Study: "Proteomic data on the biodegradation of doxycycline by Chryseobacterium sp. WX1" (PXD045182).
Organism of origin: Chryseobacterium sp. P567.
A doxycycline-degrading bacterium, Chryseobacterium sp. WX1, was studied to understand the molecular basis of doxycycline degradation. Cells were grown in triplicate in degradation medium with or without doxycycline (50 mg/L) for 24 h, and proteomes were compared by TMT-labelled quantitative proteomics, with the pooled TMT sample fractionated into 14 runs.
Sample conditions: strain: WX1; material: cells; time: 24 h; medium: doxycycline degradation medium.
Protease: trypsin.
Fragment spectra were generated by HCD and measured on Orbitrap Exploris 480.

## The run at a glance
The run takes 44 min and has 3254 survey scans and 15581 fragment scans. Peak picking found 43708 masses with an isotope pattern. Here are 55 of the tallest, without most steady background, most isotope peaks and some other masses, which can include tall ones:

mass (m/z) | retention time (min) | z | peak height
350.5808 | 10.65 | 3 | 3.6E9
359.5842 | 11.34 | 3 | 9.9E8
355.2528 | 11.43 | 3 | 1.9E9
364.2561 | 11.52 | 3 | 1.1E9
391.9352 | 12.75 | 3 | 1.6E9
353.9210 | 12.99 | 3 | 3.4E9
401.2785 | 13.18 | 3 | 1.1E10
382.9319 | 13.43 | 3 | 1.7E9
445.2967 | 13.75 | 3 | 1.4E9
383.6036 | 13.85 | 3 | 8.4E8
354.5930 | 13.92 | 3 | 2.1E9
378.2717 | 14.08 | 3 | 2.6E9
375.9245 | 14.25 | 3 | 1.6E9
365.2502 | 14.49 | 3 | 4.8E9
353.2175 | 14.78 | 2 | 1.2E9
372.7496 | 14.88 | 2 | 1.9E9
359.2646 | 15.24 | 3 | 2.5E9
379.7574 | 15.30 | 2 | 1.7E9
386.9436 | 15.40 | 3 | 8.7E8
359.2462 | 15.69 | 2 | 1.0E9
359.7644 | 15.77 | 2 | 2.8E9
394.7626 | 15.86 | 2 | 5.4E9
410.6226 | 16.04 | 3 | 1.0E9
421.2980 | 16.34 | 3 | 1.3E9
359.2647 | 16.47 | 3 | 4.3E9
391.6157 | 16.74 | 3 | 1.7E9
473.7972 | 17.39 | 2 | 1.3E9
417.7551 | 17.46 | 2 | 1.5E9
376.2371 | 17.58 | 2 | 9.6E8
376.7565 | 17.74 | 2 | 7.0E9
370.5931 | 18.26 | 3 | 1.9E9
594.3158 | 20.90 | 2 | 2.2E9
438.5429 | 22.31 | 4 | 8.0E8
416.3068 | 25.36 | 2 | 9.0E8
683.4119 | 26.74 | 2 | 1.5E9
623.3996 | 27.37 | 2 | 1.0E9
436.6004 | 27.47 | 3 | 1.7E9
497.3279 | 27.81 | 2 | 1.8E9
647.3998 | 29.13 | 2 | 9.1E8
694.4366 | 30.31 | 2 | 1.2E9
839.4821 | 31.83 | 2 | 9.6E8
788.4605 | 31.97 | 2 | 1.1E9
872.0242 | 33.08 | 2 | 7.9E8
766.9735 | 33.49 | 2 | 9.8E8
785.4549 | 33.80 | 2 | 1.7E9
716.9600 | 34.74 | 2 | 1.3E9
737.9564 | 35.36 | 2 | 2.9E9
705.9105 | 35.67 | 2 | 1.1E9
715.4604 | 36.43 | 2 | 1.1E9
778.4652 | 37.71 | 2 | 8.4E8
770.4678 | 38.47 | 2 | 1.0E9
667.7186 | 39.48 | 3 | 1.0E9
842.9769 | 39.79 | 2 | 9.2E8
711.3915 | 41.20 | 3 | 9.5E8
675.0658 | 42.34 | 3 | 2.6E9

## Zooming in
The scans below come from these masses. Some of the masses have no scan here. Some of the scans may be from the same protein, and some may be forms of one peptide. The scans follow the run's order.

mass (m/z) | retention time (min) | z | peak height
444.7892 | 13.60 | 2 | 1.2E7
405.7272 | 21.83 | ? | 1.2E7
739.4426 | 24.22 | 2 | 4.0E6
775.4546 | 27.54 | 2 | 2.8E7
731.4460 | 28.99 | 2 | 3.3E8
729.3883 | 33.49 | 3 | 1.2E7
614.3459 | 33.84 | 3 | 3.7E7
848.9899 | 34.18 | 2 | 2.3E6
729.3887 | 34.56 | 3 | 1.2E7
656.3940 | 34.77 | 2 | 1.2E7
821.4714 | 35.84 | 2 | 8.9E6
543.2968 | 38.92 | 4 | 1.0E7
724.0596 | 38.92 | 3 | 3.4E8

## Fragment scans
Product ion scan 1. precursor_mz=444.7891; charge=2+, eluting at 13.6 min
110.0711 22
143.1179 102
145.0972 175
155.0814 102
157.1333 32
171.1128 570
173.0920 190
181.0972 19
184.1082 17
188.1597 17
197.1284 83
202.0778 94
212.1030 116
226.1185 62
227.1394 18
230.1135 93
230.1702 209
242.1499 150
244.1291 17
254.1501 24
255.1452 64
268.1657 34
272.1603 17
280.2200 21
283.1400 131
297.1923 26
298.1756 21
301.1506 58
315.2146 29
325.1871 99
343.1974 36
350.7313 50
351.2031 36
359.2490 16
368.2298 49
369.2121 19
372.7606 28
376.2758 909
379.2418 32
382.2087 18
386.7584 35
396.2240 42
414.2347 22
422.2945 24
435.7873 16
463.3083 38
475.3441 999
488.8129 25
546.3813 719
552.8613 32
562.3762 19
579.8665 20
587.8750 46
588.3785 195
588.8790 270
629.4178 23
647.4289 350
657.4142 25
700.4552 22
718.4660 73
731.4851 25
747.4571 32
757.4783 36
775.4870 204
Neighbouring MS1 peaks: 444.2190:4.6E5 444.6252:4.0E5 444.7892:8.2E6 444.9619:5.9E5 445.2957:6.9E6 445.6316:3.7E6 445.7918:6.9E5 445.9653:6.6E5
Best match: LGATAVK[+229.1629]
Est. probability: 99%
Identified fragments: y2 (475.3441), y1 (376.2758), y3 (546.3813), b2 (171.1128), y4 (647.4289), tag ion (230.1702), y6 (775.4870), internal AT (173.0920), internal AT-CO (145.0972), b3 (242.1499), internal GAT-H2O (212.1030), internal AT-H2O (155.0814), a2 (143.1179), b4-H2O (325.1871), internal GAT (230.1135), y5 (718.4660), internal ATA-H2O (226.1185), internal GATA (301.1506), y5-H2O²⁺ (350.7313), b5-H2O (396.2240), b4 (343.1974), y6-H2O (757.4783), y6-H2O²⁺ (379.2418), y4-H2O²⁺ (315.2146), internal TAV-H2O (254.1501), y4-H2O (629.4178), b5 (414.2347), y5-H2O (700.4552), internal ATA (244.1291), internal TAV (272.1603), prec-H2O²⁺ (435.7873), y1-NH3 (359.2490)

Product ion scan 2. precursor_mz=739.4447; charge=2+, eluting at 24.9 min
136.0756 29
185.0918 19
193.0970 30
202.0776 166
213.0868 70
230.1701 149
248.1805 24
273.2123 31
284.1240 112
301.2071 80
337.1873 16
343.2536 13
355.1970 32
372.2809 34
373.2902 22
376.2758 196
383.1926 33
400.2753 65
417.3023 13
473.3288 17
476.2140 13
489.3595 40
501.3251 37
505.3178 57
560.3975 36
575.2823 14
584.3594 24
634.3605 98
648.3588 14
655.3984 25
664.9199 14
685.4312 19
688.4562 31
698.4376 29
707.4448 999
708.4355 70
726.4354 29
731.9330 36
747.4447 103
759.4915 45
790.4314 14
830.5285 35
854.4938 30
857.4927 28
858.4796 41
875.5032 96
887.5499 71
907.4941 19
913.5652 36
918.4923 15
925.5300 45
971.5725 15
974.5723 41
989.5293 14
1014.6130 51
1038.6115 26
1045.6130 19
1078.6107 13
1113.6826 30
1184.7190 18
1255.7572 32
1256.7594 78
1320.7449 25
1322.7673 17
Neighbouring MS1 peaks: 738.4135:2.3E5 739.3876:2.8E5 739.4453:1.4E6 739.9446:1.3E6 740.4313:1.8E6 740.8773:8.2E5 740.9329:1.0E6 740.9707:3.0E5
Best match: [+229.1629]-AVTM[+15.9949]AAQAIK[+229.1629]
Est. probability: 99%
Identified fragments: prec-CH4SO²⁺ (707.4448), y1 (376.2758), tag ion (230.1701), b1 (301.2071), b2 (400.2753), y8-CH4SO (1014.6130), b8-CH4SO (925.5300), y5 (759.4915), y2 (489.3595), b3 (501.3251), y3 (560.3975), y7-CH4SO (913.5652), y6 (830.5285), a2 (372.2809), a1 (273.2123), y4 (688.4562), b7-CH4SO (854.4938), y9-CH4SO (1113.6826), b6-CH4SO (726.4354), b9-CH4SO (1038.6115), b5-CH4SO (655.3984), b4-CH4SO (584.3594), a3 (473.3288), b7 (918.4923), b8 (989.5293), b6 (790.4314), b4 (648.3588), y8 (1078.6107)

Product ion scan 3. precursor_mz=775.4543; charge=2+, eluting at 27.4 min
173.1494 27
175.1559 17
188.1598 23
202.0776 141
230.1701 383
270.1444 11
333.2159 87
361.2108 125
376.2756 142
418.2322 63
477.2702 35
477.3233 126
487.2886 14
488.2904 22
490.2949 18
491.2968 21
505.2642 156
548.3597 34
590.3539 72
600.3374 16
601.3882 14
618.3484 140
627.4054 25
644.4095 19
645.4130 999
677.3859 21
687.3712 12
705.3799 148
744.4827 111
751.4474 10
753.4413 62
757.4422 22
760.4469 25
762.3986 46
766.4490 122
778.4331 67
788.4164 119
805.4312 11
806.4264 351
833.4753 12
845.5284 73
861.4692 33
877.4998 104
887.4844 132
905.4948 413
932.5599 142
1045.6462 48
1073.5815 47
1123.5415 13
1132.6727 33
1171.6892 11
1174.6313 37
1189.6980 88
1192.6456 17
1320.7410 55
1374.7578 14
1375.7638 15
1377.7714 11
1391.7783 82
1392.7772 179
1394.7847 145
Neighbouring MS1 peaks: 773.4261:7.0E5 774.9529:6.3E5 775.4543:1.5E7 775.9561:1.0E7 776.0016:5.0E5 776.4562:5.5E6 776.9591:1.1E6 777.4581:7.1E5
Best match: [+229.1629]-MGSLSTVPATK[+229.1629]
Est. probability: 99%
Identified fragments: y4 (645.4130), b7 (905.4948), tag ion (230.1701), b6 (806.4264), b3 (505.2642), b5 (705.3799), y7 (932.5599), y1 (376.2756), b4 (618.3484), b7-H2O (887.4844), y2 (477.3233), b1 (361.2108), prec-H2O²⁺ (766.4490), b6-H2O (788.4164), y5 (744.4827), a7 (877.4998), y10 (1189.6980), a1 (333.2159), y6 (845.5284), a4 (590.3539), a6 (778.4331), b2 (418.2322), y8 (1045.6462), b9 (1073.5815), b10 (1174.6313), a3 (477.2702), y3 (548.3597), y9 (1132.6727), y4-H2O (627.4054), a5 (677.3859), b4-H2O (600.3374), b5-H2O (687.3712), internal PAT (270.1444), y10-H2O (1171.6892)

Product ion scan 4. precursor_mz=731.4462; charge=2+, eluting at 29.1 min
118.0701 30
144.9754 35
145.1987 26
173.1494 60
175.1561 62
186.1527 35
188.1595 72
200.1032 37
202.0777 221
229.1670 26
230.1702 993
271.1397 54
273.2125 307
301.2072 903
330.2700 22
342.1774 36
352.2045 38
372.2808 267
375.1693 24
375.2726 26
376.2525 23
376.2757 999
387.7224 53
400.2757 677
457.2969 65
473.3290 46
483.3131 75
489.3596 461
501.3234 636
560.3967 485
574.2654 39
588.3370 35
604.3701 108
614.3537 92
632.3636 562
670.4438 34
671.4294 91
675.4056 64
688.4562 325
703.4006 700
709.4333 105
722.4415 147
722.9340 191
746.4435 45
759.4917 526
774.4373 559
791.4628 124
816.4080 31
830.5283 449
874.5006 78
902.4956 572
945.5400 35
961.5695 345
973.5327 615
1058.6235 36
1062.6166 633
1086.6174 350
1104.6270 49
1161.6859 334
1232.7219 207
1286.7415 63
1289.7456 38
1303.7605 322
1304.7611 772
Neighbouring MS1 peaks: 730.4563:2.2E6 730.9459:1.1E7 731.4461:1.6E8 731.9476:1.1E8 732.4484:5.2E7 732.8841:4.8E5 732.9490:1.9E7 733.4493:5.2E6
Against scan 2, the neutral mass is about 16.00 Da lighter. Recurring here: scan 2's b2, b3, y1, y2, y3, y4, y5 and y6. Shifted by that mass: scan 2's b4 to 632.3636, b6 to 774.4373, b7 to 902.4956, b8 to 973.5327, y8 to 1062.6166.
Best match: [+229.1629]-AVTMAAQAIK[+229.1629]
Est. probability: 99%
Identified fragments: y1 (376.2757), tag ion (230.1702), b1 (301.2072), b5 (703.4006), b2 (400.2757), b3 (501.3234), y8 (1062.6166), b8 (973.5327), b7 (902.4956), b4 (632.3636), b6 (774.4373), y5 (759.4917), y3 (560.3967), y2 (489.3596), y6 (830.5283), b9 (1086.6174), y7 (961.5695), y9 (1161.6859), y4 (688.4562), a1 (273.2125), a2 (372.2808), prec-NH3²⁺ (722.9340), prec-H2O²⁺ (722.4415), a4 (604.3701), b4-H2O (614.3537), y4-NH3 (671.4294), a7 (874.5006), b3-H2O (483.3131), a5 (675.4056), internal AAQ (271.1397), a3 (473.3290), a6 (746.4435), internal AQ (200.1032), internal AAQA (342.1774), a9 (1058.6235), a8 (945.5400), y4-H2O (670.4438), internal TMAA (375.1693)

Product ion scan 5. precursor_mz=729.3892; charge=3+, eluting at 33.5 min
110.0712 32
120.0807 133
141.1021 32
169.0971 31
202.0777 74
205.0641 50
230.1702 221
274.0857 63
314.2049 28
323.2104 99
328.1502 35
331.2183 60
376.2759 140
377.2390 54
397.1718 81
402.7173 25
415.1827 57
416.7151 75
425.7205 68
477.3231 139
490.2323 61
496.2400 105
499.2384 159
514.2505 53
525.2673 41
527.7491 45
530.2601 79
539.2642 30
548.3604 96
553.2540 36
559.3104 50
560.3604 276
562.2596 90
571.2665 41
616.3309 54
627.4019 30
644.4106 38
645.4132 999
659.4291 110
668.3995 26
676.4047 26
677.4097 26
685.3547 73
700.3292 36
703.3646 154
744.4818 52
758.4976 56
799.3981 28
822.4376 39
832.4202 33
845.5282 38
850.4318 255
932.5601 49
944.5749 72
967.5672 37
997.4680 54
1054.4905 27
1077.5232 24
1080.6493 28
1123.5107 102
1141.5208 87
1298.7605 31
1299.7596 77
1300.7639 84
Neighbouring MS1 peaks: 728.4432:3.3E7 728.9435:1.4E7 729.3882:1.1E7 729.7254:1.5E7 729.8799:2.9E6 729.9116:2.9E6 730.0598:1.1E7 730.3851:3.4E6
Relative to scan 3, the neutral mass is about 636.25 Da heavier. Shared peaks include that scan's y1, y2, y3, y4, y5, y6 and y7. Shifted by that mass: scan 3's b1 to 997.4680 (b7 here), b2 to 1054.4905 (b8 here), b3 to 1141.5208 (b9 here).
Best match: [+229.1629]-TPMGSFM[+15.9949]GSLSTVPATK[+229.1629]
Est. probability: 99%
Identified fragments: y4 (645.4132), b6 (850.4318), tag ion (230.1702), b5 (703.3646), y1 (376.2759), y2 (477.3231), immonium F (120.0807), b9-H2O (1123.5107), y4²⁺ (323.2104), y3 (548.3604), b9 (1141.5208), b5-H2O (685.3547), b1 (331.2183), b7 (997.4680), b4 (616.3309), y5 (744.4818), internal M[+15.9949]G (205.0641), b3 (559.3104), y7 (932.5601), a6 (822.4376), y6 (845.5282), b6-H2O (832.4202), internal PA-CO (141.1021), internal PA (169.0971), y4-H2O (627.4019), y4-H2O²⁺ (314.2049), b8 (1054.4905), b9-CH4SO (1077.5232)

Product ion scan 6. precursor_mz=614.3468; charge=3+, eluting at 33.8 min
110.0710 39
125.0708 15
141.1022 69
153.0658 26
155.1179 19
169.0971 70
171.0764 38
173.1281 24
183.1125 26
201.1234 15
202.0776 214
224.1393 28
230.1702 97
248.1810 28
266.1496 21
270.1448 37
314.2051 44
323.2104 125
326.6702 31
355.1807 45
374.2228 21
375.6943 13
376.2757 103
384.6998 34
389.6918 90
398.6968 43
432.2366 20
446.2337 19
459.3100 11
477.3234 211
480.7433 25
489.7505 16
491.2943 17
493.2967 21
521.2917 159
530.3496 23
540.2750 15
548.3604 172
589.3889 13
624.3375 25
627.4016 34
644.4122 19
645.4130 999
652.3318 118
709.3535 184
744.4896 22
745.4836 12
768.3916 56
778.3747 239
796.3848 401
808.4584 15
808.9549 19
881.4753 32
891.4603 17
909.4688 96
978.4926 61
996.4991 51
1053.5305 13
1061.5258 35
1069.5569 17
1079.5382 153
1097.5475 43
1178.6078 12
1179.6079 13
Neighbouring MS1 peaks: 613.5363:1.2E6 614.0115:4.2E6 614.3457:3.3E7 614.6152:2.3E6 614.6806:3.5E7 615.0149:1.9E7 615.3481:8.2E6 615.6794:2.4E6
Relative to scan 3, this peptide measures about 291.12 Da heavier. The peaks in common include that scan's y1, y2, y3 and y4. Shifted by that mass: scan 3's b1 to 652.3318 (b4 here), b2 to 709.3535 (b5 here), b3 to 796.3848 (b6 here), b4 to 909.4688 (b7 here), b5 to 996.4991 (b8 here).
Best match: [+229.1629]-GSFMGSLSTVPATK[+229.1629]
Est. probability: 99%
Identified fragments: y4 (645.4130), b6 (796.3848), b6-H2O (778.3747), y2 (477.3234), b5 (709.3535), y3 (548.3604), b3 (521.2917), b9-H2O (1079.5382), y4²⁺ (323.2104), b4 (652.3318), y1 (376.2757), tag ion (230.1702), b7 (909.4688), internal PA (169.0971), internal PA-CO (141.1022), b8-H2O (978.4926), a6 (768.3916), b8 (996.4991), y4-H2O²⁺ (314.2051), b9 (1097.5475), internal PAT (270.1448), y4-H2O (627.4016), a7 (881.4753), internal SL-H2O (183.1125), a4 (624.3375), internal SL-CO (173.1281), y3-H2O (530.3496), b2 (374.2228), a3 (493.2967), b7-H2O (891.4603), a9 (1069.5569), internal SL (201.1234), b10-H2O iso1 (1179.6079), b10-H2O (1178.6078), y2-H2O (459.3100)

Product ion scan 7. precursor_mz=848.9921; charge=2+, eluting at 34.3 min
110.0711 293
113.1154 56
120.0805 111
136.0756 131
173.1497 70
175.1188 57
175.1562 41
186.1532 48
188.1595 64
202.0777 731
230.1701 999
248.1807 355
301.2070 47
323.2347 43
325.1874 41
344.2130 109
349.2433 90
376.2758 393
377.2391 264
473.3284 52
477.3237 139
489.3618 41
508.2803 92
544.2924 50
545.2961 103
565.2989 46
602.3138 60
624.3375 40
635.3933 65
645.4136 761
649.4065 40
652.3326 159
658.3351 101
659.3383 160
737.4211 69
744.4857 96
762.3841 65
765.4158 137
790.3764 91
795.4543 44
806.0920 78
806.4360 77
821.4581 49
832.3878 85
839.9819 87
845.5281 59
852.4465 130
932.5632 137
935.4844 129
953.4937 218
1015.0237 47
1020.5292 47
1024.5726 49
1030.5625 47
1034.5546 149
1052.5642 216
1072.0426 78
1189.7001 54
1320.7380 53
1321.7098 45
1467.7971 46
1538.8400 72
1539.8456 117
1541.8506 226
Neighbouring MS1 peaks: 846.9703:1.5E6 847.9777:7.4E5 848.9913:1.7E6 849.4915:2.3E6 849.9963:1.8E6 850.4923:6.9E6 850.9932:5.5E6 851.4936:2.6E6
Compared with scan 6, the neutral mass is about 144.05 Da lighter. Shared peaks include that scan's y1, y2 and y4. Shifted by that mass: scan 6's b3 to 377.2391 (b1 here), b4 to 508.2803 (b2 here), b5 to 565.2989 (b3 here), b6 to 652.3326 (b4 here), b7 to 765.4158 (b5 here).
Best match: [+229.1629]-FMGSLSTVPATK[+229.1629]
Est. probability: 99%
Identified fragments: tag ion (230.1701), y4 (645.4136), y1 (376.2758), b1 (377.2391), b7 (953.4937), b8 (1052.5642), b4 (652.3326), b8-H2O (1034.5546), y2 (477.3237), b5 (765.4158), y7 (932.5632), b6 (852.4465), b7-H2O (935.4844), immonium F (120.0805), y5 (744.4857), b2 (508.2803), a1 (349.2433), prec-H2O²⁺ (839.9819), a5 (737.4211), y6 (845.5281), y10 (1189.7001), y11 (1320.7380), a8 (1024.5726), b3 (565.2989), b11 (1321.7098), a4 (624.3375)

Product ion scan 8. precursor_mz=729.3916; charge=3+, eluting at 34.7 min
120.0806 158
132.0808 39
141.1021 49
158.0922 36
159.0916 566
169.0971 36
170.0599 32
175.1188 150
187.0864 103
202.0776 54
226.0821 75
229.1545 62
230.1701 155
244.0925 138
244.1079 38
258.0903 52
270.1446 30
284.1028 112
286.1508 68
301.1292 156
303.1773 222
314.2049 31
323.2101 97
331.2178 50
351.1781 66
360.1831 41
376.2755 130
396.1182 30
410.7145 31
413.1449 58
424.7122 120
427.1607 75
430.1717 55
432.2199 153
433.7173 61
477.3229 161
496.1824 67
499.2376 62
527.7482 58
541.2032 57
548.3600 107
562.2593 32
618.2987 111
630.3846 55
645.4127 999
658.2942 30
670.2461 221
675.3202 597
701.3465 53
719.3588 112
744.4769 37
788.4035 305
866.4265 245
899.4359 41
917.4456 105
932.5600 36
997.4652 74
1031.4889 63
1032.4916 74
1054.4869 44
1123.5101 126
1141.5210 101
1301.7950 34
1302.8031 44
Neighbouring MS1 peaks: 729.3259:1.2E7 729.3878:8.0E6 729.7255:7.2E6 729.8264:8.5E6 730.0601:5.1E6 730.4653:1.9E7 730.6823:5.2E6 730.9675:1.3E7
Same precursor as scan 5. A modification may sit on another residue here, which would move the fragments between the two sites. The peaks in common include that scan's b9, y1, y2, y3, y4, y4²⁺, y5 and y7.
Best match: [+229.1629]-TPM[+15.9949]GSFMGSLSTVPATK[+229.1629]
Est. probability: 99%
Identified fragments: y4 (645.4127), b6 (866.4265), y2 (477.3229), immonium F (120.0806), tag ion (230.1701), y1 (376.2755), b9-H2O (1123.5101), b5 (719.3588), y3 (548.3600), b9 (1141.5210), y4²⁺ (323.2101), b7 (997.4652), b5-H2O (701.3465), b1 (331.2178), b8 (1054.4869), y5 (744.4769), y7 (932.5600), y4-H2O²⁺ (314.2049), internal PAT (270.1446)

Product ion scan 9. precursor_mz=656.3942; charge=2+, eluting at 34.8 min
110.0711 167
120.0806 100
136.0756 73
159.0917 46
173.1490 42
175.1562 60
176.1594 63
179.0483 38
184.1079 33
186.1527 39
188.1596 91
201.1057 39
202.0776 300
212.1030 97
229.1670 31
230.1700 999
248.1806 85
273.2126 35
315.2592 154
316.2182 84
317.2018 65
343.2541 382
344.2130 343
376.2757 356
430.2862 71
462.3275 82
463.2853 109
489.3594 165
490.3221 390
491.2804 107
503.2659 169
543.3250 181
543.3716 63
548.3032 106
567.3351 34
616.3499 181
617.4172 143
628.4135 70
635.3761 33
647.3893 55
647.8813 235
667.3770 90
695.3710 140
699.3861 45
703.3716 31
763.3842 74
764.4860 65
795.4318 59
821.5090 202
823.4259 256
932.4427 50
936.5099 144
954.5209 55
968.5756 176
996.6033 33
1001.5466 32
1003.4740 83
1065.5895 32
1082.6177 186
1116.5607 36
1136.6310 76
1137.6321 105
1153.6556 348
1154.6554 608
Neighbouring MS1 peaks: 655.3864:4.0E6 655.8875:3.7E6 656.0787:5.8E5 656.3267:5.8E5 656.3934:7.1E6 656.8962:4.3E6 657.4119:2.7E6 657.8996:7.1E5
Best match: [+229.1629]-NFGFQLK[+229.1629]
Est. probability: 90%
Identified fragments: tag ion (230.1700), y1 (376.2757), b1 (344.2130), b5 (823.4259), prec-NH3²⁺ (647.8813), y5 (821.5090), y6 (968.5756), y2 (489.3594), b6 (936.5099), y3 (617.4172), b4 (695.3710), a2 (463.2853), b2 (491.2804), b3 (548.3032), immonium F (120.0806), a4 (667.3770), a1 (316.2182), y4 (764.4860), a5 (795.4318), prec-H2O²⁺ (647.3893)

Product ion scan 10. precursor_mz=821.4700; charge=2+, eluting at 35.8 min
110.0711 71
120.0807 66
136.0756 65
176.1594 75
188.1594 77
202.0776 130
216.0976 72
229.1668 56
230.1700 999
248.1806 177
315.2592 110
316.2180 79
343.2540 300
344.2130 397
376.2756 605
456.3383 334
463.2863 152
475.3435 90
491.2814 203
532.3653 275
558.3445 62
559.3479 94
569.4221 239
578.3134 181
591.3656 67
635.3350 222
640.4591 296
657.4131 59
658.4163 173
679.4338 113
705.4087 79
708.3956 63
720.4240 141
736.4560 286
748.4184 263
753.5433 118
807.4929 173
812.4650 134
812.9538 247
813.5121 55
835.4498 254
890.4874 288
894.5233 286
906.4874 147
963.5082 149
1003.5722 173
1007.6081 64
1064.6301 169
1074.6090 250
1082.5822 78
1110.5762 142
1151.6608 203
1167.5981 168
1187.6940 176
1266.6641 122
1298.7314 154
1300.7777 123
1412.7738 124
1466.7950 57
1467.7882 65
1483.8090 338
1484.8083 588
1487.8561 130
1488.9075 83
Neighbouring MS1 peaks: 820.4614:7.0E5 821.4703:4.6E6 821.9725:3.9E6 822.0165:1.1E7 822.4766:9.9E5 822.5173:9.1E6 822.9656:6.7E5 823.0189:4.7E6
Best match: [+229.1629]-NFSGLSAGFGVK[+229.1629]
Est. probability: 99%
Identified fragments: tag ion (230.1700), y1 (376.2756), b1 (344.2130), y7 (894.5233), y5 (736.4560), y3 (532.3653), b5 (748.4184), b6 (835.4498), prec-NH3²⁺ (812.9538), b4 (635.3350), b2 (491.2814), y10 (1151.6608), b3 (578.3134), y6 (807.4929), y9 (1064.6301), b10 (1167.5981), y11 (1298.7314), a2 (463.2863), b8 (963.5082), b7 (906.4874), b9 (1110.5762), a5 (720.4240), prec-H2O²⁺ (812.4650), b11 (1266.6641), y4 (679.4338), y2 (475.3435), a1 (316.2180), a9 (1082.5822), internal SAG (216.0976), immonium F (120.0807), y8 (1007.6081)

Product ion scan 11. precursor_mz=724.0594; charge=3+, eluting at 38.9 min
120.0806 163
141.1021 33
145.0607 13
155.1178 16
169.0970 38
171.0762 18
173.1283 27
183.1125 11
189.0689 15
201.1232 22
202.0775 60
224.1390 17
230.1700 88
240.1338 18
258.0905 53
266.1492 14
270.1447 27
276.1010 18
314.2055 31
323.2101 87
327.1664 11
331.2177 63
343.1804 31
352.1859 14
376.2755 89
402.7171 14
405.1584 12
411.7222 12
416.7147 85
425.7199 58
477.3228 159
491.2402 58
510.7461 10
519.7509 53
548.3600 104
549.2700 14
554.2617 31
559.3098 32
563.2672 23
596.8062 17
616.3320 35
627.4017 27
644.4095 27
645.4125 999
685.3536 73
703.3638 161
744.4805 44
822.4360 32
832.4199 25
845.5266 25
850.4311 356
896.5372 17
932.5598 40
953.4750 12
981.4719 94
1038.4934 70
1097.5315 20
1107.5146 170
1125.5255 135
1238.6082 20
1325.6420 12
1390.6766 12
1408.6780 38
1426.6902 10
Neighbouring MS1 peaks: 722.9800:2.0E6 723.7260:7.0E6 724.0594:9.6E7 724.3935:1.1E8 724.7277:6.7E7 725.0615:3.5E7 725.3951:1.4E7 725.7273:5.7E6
Relative to scan 5, the neutral mass is about 15.99 Da lighter. Shared peaks include scan 5's y1, y2, y3, y4, y4²⁺, y5, y6 and y7. Shifted by that mass: that scan's b7 to 981.4719, b8 to 1038.4934, b9 to 1125.5255.
Best match: [+229.1629]-TPMGSFMGSLSTVPATK[+229.1629]
Est. probability: 99%
Identified fragments: y4 (645.4125), b6 (850.4311), b9-H2O (1107.5146), immonium F (120.0806), b5 (703.3638), y2 (477.3228), b9 (1125.5255), y3 (548.3600), b7 (981.4719), y1 (376.2755), tag ion (230.1700), y4²⁺ (323.2101), b5-H2O (685.3536), b8 (1038.4934), b1 (331.2177), internal MGS-H2O (258.0905), y5 (744.4805), y7 (932.5598), internal PA (169.0970), b12-H2O (1408.6780), b4 (616.3320), internal PA-CO (141.1021), a6 (822.4360), b3 (559.3098), y4-H2O²⁺ (314.2055), y4-H2O (627.4017), internal PAT (270.1447), internal SL-CO (173.1283), b6-H2O (832.4199), y6 (845.5266), internal SL (201.1232), a9 (1097.5315), b10 (1238.6082), internal MGS (276.1010), internal MG (189.0689), internal GS (145.0607), b11 (1325.6420), a7 (953.4750), internal SL-H2O (183.1125), b12 (1426.6902)

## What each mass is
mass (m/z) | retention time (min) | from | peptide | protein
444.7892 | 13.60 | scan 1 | LGATAVK[+229.1629] | acetyl-CoA C-acetyltransferase (A0A411DIA1)
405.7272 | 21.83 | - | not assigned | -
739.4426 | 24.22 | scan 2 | [+229.1629]-AVTM[+15.9949]AAQAIK[+229.1629] | acetyl-CoA C-acetyltransferase (A0A411DIA1)
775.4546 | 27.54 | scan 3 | [+229.1629]-MGSLSTVPATK[+229.1629] | acetyl-CoA C-acetyltransferase (A0A411DIA1)
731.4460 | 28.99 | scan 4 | [+229.1629]-AVTMAAQAIK[+229.1629] | acetyl-CoA C-acetyltransferase (A0A411DIA1)
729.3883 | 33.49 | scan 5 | [+229.1629]-TPMGSFM[+15.9949]GSLSTVPATK[+229.1629] | acetyl-CoA C-acetyltransferase (A0A411DIA1)
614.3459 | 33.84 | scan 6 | [+229.1629]-GSFMGSLSTVPATK[+229.1629] | acetyl-CoA C-acetyltransferase (A0A411DIA1)
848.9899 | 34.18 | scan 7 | [+229.1629]-FMGSLSTVPATK[+229.1629] | acetyl-CoA C-acetyltransferase (A0A411DIA1)
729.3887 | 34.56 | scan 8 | [+229.1629]-TPM[+15.9949]GSFMGSLSTVPATK[+229.1629] | acetyl-CoA C-acetyltransferase (A0A411DIA1)
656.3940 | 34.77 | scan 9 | [+229.1629]-NFGFQLK[+229.1629] | porQ
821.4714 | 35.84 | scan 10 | [+229.1629]-NFSGLSAGFGVK[+229.1629] | porQ
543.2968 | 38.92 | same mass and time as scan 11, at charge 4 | [+229.1629]-TPMGSFMGSLSTVPATK[+229.1629] | acetyl-CoA C-acetyltransferase (A0A411DIA1)
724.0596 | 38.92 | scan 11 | [+229.1629]-TPMGSFMGSLSTVPATK[+229.1629] | acetyl-CoA C-acetyltransferase (A0A411DIA1)

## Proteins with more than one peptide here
- Scans 1, 2, 3, 4, 5, 6, 7, 8 and 11: 6 peptides of acetyl-CoA C-acetyltransferase (EU348_02640, A0A411DIA1, Chryseobacterium indologenes). These scans cover residues 12-35 and 94-103 of its 392 residues.
- Scans 9 and 10: 2 peptides of Type IX secretion system protein PorQ (porQ, A0A411DTG8, Chryseobacterium indologenes). These scans cover residues 185-191 and 285-296 of its 330 residues.